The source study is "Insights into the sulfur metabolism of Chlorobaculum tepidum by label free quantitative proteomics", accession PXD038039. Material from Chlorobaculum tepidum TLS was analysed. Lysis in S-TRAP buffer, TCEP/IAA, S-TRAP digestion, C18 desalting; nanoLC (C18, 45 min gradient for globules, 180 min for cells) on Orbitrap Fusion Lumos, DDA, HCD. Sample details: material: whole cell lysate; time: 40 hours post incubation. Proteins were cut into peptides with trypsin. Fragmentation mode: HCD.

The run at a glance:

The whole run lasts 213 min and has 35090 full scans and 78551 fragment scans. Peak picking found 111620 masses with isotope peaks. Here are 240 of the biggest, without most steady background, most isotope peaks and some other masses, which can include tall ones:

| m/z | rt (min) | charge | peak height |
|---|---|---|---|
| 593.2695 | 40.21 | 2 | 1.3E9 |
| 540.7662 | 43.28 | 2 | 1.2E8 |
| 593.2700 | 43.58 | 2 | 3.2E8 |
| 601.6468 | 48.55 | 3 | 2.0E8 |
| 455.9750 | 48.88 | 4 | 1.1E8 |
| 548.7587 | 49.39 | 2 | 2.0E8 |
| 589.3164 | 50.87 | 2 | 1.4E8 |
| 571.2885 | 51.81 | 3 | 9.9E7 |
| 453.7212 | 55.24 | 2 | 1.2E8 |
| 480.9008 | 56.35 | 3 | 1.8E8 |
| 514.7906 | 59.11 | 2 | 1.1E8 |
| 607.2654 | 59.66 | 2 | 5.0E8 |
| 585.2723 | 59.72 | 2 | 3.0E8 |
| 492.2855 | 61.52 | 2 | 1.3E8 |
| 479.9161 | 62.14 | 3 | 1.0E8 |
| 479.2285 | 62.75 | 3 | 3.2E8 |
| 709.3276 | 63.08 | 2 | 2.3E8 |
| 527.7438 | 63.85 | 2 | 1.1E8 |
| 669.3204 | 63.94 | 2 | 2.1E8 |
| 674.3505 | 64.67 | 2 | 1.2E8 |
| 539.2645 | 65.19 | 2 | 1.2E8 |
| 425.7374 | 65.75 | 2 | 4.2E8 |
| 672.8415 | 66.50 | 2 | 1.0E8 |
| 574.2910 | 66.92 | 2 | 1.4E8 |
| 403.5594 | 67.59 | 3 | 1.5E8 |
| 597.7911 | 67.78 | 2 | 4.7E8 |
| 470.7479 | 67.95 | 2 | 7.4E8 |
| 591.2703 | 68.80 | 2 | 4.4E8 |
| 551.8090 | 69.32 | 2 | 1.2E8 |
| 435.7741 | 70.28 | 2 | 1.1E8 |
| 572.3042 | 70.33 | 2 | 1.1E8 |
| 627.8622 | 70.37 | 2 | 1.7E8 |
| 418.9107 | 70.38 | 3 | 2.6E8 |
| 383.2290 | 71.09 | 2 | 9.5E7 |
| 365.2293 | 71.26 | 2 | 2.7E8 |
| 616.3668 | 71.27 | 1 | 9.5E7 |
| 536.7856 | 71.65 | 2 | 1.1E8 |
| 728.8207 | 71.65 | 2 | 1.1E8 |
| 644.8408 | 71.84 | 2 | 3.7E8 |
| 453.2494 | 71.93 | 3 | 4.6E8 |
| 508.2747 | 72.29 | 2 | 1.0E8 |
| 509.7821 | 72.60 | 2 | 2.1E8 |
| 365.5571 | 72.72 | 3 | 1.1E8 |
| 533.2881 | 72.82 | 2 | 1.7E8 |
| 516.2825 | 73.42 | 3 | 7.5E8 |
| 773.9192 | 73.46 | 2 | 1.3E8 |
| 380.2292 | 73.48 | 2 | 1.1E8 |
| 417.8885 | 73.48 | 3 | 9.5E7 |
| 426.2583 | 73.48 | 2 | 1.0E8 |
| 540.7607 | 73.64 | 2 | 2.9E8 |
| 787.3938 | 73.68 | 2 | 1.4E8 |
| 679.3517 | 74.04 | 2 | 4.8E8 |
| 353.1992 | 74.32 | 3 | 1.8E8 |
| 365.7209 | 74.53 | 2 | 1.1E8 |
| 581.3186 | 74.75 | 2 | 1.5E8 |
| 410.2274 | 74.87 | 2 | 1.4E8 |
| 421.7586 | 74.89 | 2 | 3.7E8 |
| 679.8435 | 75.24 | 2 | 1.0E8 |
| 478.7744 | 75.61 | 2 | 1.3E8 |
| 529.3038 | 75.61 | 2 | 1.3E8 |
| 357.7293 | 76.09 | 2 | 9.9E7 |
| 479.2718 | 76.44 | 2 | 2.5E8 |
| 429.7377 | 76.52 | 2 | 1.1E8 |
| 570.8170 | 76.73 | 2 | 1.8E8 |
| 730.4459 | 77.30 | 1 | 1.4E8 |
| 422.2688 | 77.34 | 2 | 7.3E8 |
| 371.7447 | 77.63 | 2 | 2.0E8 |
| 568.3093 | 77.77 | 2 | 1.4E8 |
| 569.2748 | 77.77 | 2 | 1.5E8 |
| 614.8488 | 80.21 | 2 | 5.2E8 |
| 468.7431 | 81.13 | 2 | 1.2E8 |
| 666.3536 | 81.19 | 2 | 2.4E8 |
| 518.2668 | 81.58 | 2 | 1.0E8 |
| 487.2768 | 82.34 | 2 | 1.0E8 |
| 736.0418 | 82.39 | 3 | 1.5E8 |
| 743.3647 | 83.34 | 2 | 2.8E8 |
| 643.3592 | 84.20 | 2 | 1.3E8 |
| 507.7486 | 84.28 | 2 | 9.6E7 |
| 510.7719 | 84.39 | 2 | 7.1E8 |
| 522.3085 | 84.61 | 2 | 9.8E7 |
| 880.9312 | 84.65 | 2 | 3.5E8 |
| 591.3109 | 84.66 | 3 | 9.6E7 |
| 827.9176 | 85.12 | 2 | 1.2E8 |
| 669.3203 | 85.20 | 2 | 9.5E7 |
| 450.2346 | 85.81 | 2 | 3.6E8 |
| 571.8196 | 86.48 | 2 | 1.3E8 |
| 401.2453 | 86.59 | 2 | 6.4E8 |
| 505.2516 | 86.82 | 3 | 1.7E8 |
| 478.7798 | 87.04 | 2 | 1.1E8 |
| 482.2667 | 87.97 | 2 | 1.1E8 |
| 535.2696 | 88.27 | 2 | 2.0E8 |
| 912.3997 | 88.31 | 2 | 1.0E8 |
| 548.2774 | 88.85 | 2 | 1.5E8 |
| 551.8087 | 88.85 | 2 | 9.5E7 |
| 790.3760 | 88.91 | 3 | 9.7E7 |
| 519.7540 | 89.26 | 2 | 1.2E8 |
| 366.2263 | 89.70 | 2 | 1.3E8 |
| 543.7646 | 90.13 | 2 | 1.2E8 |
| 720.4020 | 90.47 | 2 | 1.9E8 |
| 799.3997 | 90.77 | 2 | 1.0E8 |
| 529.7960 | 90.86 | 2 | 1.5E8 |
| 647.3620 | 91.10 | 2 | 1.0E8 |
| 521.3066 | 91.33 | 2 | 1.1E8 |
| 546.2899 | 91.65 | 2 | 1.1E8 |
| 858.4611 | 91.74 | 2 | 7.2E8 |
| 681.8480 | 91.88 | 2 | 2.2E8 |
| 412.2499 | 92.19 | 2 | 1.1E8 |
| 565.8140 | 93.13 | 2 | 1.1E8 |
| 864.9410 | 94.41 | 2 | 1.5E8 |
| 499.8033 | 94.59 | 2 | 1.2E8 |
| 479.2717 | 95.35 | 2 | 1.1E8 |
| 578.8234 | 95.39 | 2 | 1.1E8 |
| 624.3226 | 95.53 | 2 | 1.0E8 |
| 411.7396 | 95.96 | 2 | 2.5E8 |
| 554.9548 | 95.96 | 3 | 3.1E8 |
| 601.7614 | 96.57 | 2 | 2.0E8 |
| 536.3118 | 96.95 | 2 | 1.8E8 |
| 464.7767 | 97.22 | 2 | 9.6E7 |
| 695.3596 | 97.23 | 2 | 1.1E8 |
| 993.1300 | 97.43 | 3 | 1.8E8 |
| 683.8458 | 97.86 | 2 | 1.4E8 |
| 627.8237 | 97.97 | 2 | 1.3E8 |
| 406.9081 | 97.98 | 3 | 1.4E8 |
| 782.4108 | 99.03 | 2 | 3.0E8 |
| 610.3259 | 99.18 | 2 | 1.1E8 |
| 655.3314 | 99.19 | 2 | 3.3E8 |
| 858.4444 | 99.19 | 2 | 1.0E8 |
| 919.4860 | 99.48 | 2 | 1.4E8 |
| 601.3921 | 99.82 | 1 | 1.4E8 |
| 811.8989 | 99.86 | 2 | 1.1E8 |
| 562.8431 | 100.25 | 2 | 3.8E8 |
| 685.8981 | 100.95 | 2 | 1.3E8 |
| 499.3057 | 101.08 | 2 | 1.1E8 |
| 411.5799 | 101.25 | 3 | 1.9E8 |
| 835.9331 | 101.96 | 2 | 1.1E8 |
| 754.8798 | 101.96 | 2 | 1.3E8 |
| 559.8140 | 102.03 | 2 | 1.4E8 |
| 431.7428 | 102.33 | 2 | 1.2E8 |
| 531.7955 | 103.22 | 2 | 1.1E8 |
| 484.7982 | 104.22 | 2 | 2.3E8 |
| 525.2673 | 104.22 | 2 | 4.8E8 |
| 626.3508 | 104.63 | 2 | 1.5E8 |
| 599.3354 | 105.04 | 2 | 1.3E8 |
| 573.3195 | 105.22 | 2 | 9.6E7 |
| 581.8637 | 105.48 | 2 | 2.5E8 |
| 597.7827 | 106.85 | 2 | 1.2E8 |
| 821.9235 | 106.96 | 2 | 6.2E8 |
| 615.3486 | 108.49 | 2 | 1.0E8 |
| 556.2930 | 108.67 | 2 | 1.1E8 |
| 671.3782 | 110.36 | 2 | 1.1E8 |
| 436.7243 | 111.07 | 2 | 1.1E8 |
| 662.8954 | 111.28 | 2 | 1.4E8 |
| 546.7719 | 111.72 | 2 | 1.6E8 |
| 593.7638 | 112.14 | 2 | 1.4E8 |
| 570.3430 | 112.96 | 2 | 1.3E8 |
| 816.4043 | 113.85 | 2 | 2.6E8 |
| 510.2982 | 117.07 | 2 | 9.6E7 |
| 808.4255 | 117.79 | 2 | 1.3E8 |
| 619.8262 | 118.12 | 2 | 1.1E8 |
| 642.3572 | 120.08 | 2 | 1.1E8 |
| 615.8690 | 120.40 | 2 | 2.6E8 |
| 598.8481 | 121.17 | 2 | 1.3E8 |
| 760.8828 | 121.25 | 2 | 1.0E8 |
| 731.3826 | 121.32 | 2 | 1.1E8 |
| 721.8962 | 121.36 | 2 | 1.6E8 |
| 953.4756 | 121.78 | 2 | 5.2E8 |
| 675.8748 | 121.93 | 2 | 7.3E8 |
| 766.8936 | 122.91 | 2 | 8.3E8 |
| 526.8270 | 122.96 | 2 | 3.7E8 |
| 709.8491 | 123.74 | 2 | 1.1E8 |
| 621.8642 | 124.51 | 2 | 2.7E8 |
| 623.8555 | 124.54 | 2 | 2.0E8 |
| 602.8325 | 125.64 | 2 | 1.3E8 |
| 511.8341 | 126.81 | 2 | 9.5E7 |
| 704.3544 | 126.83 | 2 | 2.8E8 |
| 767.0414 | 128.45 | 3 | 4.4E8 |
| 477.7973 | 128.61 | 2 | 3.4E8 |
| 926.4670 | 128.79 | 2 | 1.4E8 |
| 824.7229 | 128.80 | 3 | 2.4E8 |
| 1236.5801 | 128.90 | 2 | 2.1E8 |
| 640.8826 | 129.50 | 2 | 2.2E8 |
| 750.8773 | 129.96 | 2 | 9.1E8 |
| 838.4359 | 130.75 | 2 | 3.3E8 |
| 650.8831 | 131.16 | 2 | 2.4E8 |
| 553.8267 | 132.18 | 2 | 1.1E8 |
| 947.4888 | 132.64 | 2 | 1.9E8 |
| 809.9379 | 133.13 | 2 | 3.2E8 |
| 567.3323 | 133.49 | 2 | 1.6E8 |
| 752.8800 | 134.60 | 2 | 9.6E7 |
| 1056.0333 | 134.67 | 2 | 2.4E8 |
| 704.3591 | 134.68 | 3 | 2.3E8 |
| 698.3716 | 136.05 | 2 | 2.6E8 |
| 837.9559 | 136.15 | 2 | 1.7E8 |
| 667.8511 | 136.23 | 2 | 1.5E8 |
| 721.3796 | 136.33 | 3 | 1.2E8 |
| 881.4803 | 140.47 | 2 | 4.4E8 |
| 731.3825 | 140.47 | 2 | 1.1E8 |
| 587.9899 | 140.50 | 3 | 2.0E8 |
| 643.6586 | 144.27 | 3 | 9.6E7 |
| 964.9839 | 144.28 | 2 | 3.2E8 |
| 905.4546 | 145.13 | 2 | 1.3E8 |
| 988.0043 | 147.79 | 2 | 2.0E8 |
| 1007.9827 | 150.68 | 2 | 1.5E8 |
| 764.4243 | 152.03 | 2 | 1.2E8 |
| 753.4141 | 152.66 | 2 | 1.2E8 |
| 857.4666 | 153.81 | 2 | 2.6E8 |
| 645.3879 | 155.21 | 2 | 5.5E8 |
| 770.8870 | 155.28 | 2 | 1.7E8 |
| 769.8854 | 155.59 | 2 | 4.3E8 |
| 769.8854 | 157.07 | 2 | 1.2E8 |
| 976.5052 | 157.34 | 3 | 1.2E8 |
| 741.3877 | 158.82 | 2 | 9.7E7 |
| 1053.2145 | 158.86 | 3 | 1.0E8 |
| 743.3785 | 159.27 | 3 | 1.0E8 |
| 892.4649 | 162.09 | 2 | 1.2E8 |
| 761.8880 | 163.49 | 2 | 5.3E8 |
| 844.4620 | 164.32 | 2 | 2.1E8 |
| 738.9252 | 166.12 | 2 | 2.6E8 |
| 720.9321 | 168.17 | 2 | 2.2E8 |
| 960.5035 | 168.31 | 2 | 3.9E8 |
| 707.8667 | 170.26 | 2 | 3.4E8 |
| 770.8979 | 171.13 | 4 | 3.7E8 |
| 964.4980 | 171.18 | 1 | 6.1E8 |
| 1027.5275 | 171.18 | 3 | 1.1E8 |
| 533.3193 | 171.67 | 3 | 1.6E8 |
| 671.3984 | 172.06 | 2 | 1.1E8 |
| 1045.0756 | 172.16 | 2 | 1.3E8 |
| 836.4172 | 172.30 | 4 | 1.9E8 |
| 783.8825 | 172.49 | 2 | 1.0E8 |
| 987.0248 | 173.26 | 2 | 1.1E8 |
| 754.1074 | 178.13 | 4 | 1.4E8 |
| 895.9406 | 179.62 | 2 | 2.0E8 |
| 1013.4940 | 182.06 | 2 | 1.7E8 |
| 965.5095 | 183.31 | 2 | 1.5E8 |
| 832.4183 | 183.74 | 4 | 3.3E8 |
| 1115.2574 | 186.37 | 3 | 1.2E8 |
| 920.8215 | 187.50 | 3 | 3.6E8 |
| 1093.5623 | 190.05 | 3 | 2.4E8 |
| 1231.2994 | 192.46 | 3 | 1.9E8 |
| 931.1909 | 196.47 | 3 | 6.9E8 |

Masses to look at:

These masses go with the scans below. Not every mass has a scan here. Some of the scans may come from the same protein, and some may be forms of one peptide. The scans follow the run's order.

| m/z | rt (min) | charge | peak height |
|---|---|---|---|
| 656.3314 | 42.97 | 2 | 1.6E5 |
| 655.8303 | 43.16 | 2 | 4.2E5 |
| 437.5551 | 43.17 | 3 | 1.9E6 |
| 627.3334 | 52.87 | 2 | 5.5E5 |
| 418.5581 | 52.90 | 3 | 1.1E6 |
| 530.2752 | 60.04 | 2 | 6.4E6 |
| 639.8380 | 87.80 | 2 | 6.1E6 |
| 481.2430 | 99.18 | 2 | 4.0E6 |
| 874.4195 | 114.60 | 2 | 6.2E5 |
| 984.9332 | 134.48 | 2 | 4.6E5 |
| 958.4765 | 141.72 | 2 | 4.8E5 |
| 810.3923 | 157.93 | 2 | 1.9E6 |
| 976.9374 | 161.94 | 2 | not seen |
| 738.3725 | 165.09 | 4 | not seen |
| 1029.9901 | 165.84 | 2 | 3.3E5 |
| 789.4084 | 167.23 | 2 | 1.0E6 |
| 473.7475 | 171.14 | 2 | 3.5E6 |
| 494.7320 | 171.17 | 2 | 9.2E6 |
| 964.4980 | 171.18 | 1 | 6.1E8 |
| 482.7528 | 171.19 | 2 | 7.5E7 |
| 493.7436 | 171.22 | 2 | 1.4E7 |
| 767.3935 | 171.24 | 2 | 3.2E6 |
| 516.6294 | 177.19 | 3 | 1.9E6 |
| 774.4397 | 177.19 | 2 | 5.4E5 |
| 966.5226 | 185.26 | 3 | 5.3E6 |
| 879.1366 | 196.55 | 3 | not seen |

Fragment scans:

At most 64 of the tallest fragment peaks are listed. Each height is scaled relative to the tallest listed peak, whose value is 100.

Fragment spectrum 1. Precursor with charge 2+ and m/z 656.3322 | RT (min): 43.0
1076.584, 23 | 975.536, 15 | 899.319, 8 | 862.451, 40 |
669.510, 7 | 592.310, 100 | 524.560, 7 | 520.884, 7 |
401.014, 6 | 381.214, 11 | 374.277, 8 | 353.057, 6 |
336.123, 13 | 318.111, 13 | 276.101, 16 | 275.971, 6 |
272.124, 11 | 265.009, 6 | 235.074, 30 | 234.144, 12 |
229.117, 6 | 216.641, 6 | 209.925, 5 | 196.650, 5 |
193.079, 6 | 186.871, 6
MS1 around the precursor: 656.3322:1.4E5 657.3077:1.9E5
Putative peptide: SM(ox)TITEEEVKK picked at isotope +1 - 0.85
Source protein: Transcriptional regulator, ArsR family (CT0646, Q8KEP0)
Peak labels:
862.451 y7
235.074 b2
1076.584 y9
975.536 y8
336.123 b3
318.111 b3-18
272.124 b3-64
374.277 y3

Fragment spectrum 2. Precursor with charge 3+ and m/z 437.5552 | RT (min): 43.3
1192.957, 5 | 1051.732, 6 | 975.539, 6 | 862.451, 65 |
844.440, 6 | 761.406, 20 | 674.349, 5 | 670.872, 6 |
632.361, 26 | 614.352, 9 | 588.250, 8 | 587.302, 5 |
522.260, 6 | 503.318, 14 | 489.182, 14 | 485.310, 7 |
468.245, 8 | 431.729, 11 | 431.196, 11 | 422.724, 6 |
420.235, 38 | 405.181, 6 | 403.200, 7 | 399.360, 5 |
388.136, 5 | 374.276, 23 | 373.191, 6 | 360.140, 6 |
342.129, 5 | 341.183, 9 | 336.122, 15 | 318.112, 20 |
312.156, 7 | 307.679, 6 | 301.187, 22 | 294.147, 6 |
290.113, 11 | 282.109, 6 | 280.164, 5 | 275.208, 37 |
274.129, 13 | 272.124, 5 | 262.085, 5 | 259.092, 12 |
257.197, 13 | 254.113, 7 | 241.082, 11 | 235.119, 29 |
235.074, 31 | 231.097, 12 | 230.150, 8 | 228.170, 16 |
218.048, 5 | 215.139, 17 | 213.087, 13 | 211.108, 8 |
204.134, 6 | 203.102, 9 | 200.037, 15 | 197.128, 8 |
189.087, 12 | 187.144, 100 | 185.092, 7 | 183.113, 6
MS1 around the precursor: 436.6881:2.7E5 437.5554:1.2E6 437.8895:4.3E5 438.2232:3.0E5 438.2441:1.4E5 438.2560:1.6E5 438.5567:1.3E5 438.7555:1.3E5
Putative peptide: SM(ox)TITEEEVKK - 0.99
Source protein: Transcriptional regulator, ArsR family (CT0646, Q8KEP0)
Peak labels:
862.451 y7
275.208 y2
235.074 b2
632.361 y5
374.276 y3
318.112 b3-18
761.406 y6
336.122 b3
489.182 int(TEEE)
503.318 y4
257.197 y2-18
431.196 b4-18
431.729 y7^2+
614.352 y5-18
485.310 y4-18
360.140 int(TEE)
844.440 y7-18
975.539 y8
307.679 y5-18^2+
422.724 y7-18^2+
272.124 b3-64
388.136 int(EEE)
342.129 int(TEE-18)

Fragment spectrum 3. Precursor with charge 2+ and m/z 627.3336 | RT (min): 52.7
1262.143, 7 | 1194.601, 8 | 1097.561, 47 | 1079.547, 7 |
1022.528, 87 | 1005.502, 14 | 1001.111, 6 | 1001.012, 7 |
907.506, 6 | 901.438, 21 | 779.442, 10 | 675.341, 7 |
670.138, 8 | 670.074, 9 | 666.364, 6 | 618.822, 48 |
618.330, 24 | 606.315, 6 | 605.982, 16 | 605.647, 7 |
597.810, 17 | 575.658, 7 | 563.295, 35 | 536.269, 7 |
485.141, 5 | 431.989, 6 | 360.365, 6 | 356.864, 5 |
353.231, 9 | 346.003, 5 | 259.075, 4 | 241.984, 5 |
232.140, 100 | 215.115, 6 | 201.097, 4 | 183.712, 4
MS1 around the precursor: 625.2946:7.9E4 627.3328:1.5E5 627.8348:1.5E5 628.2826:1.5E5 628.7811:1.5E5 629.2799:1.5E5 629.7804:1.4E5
Putative peptide: RPVPESLQDGR - 0.99
Source protein: pre-crRNA processing endonuclease (CT1134, Q8KDC0)
Peak labels:
232.140 y2
1022.528 b9
618.822 p-17^2+
1097.561 y10
618.330 p-18^2+
901.438 y8
1005.502 b9-17
779.442 b7
353.231 b3
675.341 y6
1079.547 b10
907.506 b8
215.115 y2-17
666.364 b6

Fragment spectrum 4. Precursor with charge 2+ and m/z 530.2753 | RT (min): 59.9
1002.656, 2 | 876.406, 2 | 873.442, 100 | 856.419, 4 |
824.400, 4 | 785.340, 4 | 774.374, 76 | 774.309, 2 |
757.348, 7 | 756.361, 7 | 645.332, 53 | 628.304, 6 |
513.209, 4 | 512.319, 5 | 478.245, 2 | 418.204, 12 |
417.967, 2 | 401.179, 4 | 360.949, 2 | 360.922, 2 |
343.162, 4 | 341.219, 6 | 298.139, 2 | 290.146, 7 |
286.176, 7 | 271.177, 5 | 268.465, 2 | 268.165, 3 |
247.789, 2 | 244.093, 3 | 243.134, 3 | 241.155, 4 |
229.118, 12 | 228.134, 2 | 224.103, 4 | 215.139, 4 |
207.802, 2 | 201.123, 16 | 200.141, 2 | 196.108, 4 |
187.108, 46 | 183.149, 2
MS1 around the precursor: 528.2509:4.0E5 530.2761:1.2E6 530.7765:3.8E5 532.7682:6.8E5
Putative peptide: SVVENLQDR - 0.99
Source protein: Transcriptional regulator, ArsR family (CT0646, Q8KEP0)
Peak labels:
873.442 y7
774.374 y6
645.332 y5
187.108 b2
201.123 int(VE-28)
418.204 y3
229.118 int(VE)
286.176 b3
756.361 y6-18
290.146 y2
757.348 y6-17
628.304 y5-17
856.419 y7-17
343.162 int(VEN)
401.179 y3-17
244.093 int(EN)
268.165 b3-18
228.134 int(NL)
478.245 y8-17^2+
200.141 int(NL-28)

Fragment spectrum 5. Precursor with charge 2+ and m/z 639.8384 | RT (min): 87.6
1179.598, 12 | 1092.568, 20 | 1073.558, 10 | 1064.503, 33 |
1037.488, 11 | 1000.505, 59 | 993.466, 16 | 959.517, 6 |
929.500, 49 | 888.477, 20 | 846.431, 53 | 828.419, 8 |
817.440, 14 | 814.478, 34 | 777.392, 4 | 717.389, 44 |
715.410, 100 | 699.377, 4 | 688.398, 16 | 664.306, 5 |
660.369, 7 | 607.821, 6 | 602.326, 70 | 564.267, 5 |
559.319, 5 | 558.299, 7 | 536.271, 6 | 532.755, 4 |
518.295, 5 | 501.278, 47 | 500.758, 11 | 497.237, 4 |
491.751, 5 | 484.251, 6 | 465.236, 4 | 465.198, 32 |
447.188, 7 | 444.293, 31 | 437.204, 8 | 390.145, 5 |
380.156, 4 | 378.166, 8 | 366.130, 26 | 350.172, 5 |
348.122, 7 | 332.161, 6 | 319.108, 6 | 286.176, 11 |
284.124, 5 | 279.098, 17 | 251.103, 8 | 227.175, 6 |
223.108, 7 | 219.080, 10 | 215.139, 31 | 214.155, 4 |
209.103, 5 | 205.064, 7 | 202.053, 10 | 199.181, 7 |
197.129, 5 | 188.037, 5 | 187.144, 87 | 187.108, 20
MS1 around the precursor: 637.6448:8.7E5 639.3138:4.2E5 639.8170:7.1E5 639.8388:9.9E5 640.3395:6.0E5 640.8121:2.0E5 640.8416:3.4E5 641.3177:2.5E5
Putative peptide: VSYDVITPSAAR - 0.99
Source protein: pre-crRNA processing endonuclease (CT1134, Q8KDC0)
Peak labels:
715.410 y7
602.326 y6
929.500 y9
501.278 y5
814.478 y8
465.198 b4
366.130 int(SYD)
1092.568 y10
187.108 b2
1179.598 y11
378.166 int(YDV)
437.204 a4
447.188 b4-18
484.251 y5-17
332.161 b3-18
536.271 a5
350.172 b3
564.267 b5
Likely also present: TIAM(ox)EGTDGLVR [z=2] - b2 215.139, b3 286.176, y4 444.293, y5 559.319, y6 660.369, y7 717.389, y8 846.431, y9 993.466, y10 1064.503

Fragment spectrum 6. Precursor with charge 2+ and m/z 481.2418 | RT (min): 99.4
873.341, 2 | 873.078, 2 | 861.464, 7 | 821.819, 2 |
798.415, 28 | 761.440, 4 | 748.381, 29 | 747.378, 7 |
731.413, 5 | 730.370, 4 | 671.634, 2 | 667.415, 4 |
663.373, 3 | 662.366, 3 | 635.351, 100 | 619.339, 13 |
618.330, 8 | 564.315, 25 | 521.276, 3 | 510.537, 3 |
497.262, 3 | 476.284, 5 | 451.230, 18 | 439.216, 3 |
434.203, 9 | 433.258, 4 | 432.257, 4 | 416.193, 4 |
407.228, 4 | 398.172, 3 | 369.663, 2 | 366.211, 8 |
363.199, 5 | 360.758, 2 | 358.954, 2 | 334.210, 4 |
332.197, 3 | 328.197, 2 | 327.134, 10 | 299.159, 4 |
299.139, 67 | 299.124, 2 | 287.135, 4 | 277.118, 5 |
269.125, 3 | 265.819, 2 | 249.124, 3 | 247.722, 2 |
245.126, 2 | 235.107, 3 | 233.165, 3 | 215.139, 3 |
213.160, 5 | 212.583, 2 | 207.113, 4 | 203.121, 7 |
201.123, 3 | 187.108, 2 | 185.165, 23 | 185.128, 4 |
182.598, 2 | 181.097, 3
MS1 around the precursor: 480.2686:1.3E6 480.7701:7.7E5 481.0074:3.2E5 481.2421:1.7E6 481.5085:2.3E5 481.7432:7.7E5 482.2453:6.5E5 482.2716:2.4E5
Putative peptide: YYAIFER - 0.99
Source protein: pre-crRNA processing endonuclease (CT1134, Q8KDC0)
Peak labels:
635.351 y5
299.139 a2
798.415 y6
564.315 y4
451.230 y3
327.134 b2
434.203 y3-17
618.330 y5-17
277.118 int(FE)
185.128 int(AI)
287.135 y2-17
207.113 int(YA-28)
398.172 b3
249.124 int(FE-28)
235.107 int(YA)
332.197 int(AIF)

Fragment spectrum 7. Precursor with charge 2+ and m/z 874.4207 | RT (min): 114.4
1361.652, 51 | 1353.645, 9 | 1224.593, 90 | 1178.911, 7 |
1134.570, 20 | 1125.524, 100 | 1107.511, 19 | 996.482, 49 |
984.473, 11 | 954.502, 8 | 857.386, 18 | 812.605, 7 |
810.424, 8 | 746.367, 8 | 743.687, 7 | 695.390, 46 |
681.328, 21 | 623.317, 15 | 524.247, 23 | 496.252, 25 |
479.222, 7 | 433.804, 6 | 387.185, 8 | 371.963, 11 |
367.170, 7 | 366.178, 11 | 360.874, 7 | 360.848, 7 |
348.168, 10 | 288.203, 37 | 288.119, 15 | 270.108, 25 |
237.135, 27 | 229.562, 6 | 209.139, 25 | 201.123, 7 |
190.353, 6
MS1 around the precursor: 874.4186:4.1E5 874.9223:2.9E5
Putative peptide: GTEVHVEGEDYLIMR - 0.99
Source protein: Co-chaperonin GroES (groES, Q8KF03)
Peak labels:
1125.524 y9
1224.593 y10
1361.652 y11
996.482 y8
695.390 y5
237.135 int(VH)
209.139 int(VH-28)
270.108 b3-18
496.252 a5
524.247 b5
681.328 y11^2+
1107.511 y9-18
623.317 b6
288.119 b3
366.178 int(EVH)
348.168 int(EVH-18)
810.424 y6
387.185 b4

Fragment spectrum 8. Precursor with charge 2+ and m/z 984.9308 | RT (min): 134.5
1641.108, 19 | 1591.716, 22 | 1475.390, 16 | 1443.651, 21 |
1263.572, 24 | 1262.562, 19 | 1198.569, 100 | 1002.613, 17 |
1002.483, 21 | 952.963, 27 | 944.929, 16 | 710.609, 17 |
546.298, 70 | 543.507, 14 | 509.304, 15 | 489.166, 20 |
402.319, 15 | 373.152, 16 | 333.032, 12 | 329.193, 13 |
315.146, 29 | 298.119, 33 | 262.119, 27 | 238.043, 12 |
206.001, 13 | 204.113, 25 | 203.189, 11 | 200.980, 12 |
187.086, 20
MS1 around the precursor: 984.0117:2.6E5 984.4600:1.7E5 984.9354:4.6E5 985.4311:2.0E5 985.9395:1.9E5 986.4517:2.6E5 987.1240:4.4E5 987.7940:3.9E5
Putative peptide: WQFNMPDEM(ox)LDAVSNR - 0.60
Source protein: Transcriptional regulator, ArsR family (CT0646, Q8KEP0), if the peptide is right
Peak labels:
1198.569 y11-64
546.298 y5
298.119 b2-17
315.146 b2
1263.572 y11 isotope
1443.651 y13-64
489.166 int(PDEM(ox))
1262.562 y11

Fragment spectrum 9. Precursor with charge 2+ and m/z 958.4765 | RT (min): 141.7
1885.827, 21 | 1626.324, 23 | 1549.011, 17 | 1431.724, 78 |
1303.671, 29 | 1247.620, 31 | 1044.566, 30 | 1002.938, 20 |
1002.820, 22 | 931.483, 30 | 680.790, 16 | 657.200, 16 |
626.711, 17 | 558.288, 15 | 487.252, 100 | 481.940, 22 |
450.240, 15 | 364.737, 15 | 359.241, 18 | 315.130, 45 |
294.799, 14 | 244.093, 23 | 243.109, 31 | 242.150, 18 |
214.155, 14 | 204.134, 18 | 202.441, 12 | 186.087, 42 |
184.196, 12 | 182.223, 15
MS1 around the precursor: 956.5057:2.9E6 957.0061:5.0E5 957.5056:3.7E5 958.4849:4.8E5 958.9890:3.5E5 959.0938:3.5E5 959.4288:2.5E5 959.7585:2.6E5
Putative peptide: NGAELGAMQISEQIDALR - 0.90
Source protein: ABC transporter, permease protein (CT0327, Q8KFJ9)
Peak labels:
1431.724 y13
243.109 b3
931.483 y8
1044.566 y9
1303.671 y11
359.241 y3
242.150 int(LGA)

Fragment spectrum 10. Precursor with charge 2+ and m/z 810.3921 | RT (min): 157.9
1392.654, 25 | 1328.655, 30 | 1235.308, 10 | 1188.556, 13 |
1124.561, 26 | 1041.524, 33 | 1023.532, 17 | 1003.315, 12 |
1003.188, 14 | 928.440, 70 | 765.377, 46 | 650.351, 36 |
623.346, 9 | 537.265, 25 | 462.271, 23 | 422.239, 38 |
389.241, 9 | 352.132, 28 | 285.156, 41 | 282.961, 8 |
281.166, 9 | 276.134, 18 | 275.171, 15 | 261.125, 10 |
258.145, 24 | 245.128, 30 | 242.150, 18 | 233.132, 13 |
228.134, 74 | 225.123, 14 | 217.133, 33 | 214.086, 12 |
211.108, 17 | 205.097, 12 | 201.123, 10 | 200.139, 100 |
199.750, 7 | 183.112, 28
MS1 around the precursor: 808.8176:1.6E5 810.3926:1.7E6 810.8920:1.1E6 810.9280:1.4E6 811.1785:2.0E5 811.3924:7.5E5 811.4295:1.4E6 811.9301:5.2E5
Putative peptide: NLGFM(ox)LYDLDFQK - 0.99
Source protein: pre-crRNA processing endonuclease (CT1134, Q8KDC0)
Peak labels:
200.139 a2
228.134 b2
928.440 y7
765.377 y6
285.156 b3
422.239 y3
650.351 y5
1041.524 y8
1328.655 y11-64
352.132 int(GFM(ox))
1124.561 y9-64
537.265 y4
1392.654 y11
258.145 y2-17
276.134 int(FQ)
211.108 b2-17
275.171 y2
1188.556 y9
233.132 int(M(ox)L-28)
205.097 int(GF)
261.125 int(M(ox)L)

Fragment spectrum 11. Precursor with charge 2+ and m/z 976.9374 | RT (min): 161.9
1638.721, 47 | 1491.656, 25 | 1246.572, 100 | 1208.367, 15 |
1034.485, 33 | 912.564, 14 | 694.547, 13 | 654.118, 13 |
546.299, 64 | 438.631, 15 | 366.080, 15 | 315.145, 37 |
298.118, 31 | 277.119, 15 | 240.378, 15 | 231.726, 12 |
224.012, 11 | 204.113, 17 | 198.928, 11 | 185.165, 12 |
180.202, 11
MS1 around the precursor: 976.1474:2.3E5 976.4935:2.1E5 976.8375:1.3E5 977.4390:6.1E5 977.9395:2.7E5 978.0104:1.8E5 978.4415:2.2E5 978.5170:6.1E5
Putative peptide: WQFNMPDEMLDAVSNR - 0.90
Source protein: Transcriptional regulator, ArsR family (CT0646, Q8KEP0)
Peak labels:
1246.572 y11
546.299 y5
1638.721 y14
315.145 b2
1034.485 y9
298.118 b2-17
1491.656 y13

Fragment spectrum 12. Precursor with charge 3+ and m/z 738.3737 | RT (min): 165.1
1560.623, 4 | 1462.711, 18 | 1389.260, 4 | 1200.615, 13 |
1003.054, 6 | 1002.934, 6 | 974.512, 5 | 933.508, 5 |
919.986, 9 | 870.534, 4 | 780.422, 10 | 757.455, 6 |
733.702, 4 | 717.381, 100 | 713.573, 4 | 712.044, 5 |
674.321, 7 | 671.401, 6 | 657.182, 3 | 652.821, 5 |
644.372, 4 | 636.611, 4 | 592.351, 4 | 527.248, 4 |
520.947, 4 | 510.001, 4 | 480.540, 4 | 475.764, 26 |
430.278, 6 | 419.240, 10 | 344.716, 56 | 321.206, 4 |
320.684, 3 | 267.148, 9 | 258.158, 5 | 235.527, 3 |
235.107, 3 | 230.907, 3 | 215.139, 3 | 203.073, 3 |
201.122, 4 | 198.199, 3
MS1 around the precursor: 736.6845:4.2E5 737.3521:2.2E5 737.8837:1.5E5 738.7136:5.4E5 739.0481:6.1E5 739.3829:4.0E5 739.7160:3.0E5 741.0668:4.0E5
Putative peptide: unknown

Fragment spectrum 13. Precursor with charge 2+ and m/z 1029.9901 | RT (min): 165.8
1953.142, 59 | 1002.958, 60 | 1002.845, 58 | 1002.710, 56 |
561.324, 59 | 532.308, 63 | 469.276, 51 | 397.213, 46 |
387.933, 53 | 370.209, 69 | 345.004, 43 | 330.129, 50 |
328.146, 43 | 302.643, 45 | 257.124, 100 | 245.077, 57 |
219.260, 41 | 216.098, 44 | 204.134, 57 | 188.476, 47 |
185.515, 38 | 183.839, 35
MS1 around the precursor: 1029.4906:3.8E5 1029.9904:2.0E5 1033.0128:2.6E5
Putative peptide: no confident match

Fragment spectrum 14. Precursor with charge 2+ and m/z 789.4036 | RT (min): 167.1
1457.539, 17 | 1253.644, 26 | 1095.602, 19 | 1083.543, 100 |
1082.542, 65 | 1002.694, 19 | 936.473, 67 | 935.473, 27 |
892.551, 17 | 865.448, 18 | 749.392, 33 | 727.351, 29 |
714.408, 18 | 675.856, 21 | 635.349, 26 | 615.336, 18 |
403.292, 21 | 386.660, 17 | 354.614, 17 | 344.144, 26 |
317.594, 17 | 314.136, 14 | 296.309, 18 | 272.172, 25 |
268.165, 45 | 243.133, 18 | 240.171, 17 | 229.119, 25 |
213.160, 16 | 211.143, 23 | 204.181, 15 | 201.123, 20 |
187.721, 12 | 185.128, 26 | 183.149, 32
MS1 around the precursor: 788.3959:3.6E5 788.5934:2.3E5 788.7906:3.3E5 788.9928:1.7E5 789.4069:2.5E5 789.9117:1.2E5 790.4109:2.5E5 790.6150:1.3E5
Putative peptide: LDPGIFWNSIYPR - 0.90
Source protein: ABC transporter, permease protein (CT0327, Q8KFJ9)
Peak labels:
1082.542 y8
268.165 int(PGI)
749.392 y6
935.473 y7
635.349 y5
272.172 y2
229.119 b2
201.123 a2

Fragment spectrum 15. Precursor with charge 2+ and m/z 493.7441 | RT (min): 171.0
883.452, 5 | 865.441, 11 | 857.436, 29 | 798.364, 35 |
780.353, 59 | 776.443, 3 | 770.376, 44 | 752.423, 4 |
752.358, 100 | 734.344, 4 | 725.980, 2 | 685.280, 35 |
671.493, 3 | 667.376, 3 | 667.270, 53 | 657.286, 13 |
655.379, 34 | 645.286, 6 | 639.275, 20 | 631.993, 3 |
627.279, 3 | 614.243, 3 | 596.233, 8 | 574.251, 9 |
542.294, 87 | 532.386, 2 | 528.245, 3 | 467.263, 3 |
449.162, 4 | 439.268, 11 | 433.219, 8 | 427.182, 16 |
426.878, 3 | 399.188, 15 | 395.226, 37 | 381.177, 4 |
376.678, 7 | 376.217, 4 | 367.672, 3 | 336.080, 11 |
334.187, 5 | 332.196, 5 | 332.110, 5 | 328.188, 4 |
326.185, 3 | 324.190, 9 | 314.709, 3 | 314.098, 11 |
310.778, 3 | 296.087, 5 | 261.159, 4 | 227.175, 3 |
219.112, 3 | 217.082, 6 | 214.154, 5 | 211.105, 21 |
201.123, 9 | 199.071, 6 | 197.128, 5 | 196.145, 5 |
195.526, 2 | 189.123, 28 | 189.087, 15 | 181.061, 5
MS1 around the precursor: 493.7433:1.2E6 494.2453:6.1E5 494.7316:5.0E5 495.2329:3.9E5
Putative peptide: unknown

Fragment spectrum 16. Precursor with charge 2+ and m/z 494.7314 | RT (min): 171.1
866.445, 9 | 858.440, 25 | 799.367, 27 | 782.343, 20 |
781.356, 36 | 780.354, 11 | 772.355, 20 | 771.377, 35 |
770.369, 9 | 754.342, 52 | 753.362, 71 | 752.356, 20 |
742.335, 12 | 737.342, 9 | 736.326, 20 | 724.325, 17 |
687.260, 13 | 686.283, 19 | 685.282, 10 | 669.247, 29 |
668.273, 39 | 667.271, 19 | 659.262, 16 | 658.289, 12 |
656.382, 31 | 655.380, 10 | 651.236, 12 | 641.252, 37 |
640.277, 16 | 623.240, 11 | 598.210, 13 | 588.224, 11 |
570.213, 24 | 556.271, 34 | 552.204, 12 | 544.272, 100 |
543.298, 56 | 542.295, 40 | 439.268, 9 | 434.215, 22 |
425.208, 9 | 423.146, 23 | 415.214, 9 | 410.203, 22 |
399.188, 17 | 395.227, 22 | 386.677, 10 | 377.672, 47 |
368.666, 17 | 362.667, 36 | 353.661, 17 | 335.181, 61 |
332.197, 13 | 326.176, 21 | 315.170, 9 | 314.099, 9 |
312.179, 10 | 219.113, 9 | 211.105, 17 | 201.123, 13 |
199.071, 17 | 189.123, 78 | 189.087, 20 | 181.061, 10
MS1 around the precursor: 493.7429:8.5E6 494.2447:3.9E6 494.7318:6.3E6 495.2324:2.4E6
Putative peptide: ESDIFAILG, carrying an aluminium ion in place of three protons (+23.958 Da) at an undetermined site - 0.40
Source protein: Co-chaperonin GroES (groES, Q8KF03), if the peptide is right
Peak labels:
189.123 y2
669.247 b6-18
189.087 a2
782.343 b7-18
199.071 b2-18
659.262 a6
598.210 b5-18
687.260 b6

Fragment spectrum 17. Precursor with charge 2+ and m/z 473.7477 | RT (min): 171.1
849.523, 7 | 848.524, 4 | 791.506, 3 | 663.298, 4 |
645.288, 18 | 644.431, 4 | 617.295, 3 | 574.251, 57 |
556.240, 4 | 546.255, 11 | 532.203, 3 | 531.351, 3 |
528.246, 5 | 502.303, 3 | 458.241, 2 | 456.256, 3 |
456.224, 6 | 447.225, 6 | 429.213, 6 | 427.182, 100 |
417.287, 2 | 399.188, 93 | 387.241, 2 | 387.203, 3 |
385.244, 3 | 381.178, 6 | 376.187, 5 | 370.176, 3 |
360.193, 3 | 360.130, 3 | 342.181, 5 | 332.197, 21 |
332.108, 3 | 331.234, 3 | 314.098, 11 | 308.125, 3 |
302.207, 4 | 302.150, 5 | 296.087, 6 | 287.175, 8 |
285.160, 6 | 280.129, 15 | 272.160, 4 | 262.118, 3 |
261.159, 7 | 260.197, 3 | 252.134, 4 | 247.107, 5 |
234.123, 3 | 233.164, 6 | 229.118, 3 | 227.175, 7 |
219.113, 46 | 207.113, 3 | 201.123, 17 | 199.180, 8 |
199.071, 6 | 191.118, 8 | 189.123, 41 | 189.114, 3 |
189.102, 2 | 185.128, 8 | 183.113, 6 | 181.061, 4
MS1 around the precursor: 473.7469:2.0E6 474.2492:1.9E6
Putative peptide: none found

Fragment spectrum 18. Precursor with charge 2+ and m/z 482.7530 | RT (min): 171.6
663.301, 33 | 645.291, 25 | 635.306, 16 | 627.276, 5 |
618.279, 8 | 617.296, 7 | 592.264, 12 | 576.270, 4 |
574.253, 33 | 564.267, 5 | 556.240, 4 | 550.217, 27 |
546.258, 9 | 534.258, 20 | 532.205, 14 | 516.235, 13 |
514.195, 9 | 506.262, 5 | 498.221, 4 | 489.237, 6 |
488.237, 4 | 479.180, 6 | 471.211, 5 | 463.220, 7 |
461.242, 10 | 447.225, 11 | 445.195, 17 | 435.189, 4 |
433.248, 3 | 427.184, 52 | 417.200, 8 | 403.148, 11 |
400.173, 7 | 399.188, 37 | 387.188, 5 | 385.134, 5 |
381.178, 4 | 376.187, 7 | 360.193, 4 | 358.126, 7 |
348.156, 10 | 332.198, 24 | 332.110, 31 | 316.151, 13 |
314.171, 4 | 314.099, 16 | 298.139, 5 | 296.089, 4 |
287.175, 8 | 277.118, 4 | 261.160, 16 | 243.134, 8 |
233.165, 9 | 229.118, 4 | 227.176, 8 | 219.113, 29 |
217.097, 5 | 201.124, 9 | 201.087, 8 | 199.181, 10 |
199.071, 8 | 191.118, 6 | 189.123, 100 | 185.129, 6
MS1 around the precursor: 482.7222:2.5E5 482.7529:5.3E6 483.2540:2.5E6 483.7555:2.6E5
Putative peptide: ESDIFAILG - 0.99
Source protein: Co-chaperonin GroES (groES, Q8KF03)
Peak labels:
189.123 y2
427.184 b4-18
663.301 b6
574.253 b5-18
332.110 b3
219.113 int(FA)
645.291 b6-18
332.198 int(IFA)
445.195 b4
314.099 b3-18
635.306 a6
261.160 int(IF)
316.151 int(SDI)
592.264 b5
447.225 int(DIFA)
199.181 int(IL-28)
233.165 int(IF-28)
201.124 int(DI-28)
417.200 a4
199.071 b2-18
227.176 int(IL)
463.220 int(SDIF)
376.187 int(DIF)
185.129 int(AI)
191.118 int(FA-28)
564.267 a5
298.139 int(SDI-18)
229.118 int(DI)

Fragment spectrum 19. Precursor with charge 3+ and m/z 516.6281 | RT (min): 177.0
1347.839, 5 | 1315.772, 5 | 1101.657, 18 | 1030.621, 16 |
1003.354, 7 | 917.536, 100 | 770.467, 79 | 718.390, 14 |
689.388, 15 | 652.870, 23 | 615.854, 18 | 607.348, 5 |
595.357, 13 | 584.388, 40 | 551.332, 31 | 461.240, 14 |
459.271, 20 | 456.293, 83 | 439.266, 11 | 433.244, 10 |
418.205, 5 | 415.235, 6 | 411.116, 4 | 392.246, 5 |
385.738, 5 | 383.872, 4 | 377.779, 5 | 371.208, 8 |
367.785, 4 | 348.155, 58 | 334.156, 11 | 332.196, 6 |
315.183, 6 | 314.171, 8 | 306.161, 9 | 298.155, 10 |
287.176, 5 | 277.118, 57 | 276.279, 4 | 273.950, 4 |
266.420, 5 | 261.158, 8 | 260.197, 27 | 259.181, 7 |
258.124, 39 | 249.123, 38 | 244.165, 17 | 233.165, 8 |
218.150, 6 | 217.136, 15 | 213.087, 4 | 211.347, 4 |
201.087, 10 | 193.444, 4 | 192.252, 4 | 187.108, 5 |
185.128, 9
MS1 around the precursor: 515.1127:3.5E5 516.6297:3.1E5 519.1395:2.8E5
Putative peptide: GIFEAIFWKPAIR - 0.99
Source protein: pre-crRNA processing endonuclease (CT1134, Q8KDC0)
Peak labels:
917.536 y7
456.293 y4
770.467 y6
348.155 int(FEA)
277.118 int(FE)
584.388 y5
249.123 int(FE-28)
551.332 y9^2+
459.271 y7^2+
615.854 y10^2+
1101.657 y9
1030.621 y8
689.388 y11^2+
461.240 int(IFEA)
334.156 int(FW)
439.266 y4-17
201.087 int(EA)
306.161 int(FW-28)
185.128 int(AI)
314.171 int(EAI)
233.165 int(IF-28)
261.158 int(IF)
315.183 int(WK)
332.196 int(AIF)
385.738 y6^2+

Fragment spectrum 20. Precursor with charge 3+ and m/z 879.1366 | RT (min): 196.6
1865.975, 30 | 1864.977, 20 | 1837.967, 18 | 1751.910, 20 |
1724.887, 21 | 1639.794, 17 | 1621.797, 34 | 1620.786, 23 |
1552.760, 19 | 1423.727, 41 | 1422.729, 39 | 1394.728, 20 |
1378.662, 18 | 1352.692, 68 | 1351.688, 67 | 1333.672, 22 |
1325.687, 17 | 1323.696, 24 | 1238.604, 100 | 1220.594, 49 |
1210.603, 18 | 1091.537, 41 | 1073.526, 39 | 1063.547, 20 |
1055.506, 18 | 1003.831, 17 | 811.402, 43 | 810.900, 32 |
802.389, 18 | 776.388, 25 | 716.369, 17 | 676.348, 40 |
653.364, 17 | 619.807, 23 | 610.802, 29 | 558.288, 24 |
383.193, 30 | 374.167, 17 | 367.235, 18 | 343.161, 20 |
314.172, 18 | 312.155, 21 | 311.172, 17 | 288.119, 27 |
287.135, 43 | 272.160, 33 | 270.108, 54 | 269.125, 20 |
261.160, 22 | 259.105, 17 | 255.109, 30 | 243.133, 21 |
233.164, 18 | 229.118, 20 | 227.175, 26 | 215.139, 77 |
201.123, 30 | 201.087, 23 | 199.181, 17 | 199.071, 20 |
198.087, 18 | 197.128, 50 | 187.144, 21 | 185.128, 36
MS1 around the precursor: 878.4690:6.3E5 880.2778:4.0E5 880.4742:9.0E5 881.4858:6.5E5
Putative peptide: no confident match

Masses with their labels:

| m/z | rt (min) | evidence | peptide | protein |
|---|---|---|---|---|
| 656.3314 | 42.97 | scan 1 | SM(ox)TITEEEVKK picked at isotope +1 | Transcriptional regulator, ArsR family (Q8KEP0) |
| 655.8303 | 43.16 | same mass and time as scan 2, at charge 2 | SM(ox)TITEEEVKK | Transcriptional regulator, ArsR family (Q8KEP0) |
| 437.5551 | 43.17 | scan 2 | SM(ox)TITEEEVKK | Transcriptional regulator, ArsR family (Q8KEP0) |
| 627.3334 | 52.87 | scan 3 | RPVPESLQDGR | pre-crRNA processing endonuclease (Q8KDC0) |
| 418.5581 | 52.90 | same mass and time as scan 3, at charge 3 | RPVPESLQDGR | pre-crRNA processing endonuclease (Q8KDC0) |
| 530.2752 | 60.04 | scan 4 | SVVENLQDR | Transcriptional regulator, ArsR family (Q8KEP0) |
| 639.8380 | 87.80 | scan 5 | VSYDVITPSAAR | pre-crRNA processing endonuclease (Q8KDC0) |
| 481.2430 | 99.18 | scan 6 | YYAIFER | pre-crRNA processing endonuclease (Q8KDC0) |
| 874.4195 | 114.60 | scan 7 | GTEVHVEGEDYLIMR | groES |
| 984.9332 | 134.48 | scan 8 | WQFNMPDEM(ox)LDAVSNR (uncertain) | Transcriptional regulator, ArsR family (Q8KEP0), if the peptide is right |
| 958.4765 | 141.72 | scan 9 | NGAELGAMQISEQIDALR | ABC transporter, permease protein (Q8KFJ9) |
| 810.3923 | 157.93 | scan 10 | NLGFM(ox)LYDLDFQK | pre-crRNA processing endonuclease (Q8KDC0) |
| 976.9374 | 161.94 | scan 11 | WQFNMPDEMLDAVSNR | Transcriptional regulator, ArsR family (Q8KEP0) |
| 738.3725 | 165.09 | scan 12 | not assigned | - |
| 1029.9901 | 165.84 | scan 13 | not assigned | - |
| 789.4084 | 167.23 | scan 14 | LDPGIFWNSIYPR | ABC transporter, permease protein (Q8KFJ9) |
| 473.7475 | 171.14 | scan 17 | not assigned | - |
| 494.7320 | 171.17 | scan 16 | ESDIFAILG with an aluminium ion in place of three protons (+23.958 Da); the site is not settled (only a guess) | groES, if the peptide is right |
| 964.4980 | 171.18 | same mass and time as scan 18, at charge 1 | ESDIFAILG | groES |
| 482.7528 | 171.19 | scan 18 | ESDIFAILG | groES |
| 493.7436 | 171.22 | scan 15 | not assigned | - |
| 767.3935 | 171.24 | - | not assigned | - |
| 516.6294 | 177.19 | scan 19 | GIFEAIFWKPAIR | pre-crRNA processing endonuclease (Q8KDC0) |
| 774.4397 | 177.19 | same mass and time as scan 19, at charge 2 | GIFEAIFWKPAIR | pre-crRNA processing endonuclease (Q8KDC0) |
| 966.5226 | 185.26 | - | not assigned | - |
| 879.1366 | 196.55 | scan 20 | not assigned | - |

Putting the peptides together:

- Scans 1, 2, 4 and 11: 3 peptides of Transcriptional regulator, ArsR family (CT0646, Q8KEP0). These scans cover residues 4-30 and 108-116 of its 129 residues. Scan 8 may belong here too.
- Scans 3, 5, 6, 10 and 19: 5 peptides of pre-crRNA processing endonuclease (CT1134, Q8KDC0). These scans cover residues 29-53, 124-134, 148-154 and 194-206 of its 237 residues.
- Scans 7 and 18: 2 peptides of Co-chaperonin GroES (groES, Q8KF03). These scans cover residues 72-95 of its 95 residues. Scan 16 may belong here too.
- Scans 9 and 14: 2 peptides of ABC transporter, permease protein (CT0327, Q8KFJ9). These scans cover residues 107-124 and 171-183 of its 252 residues.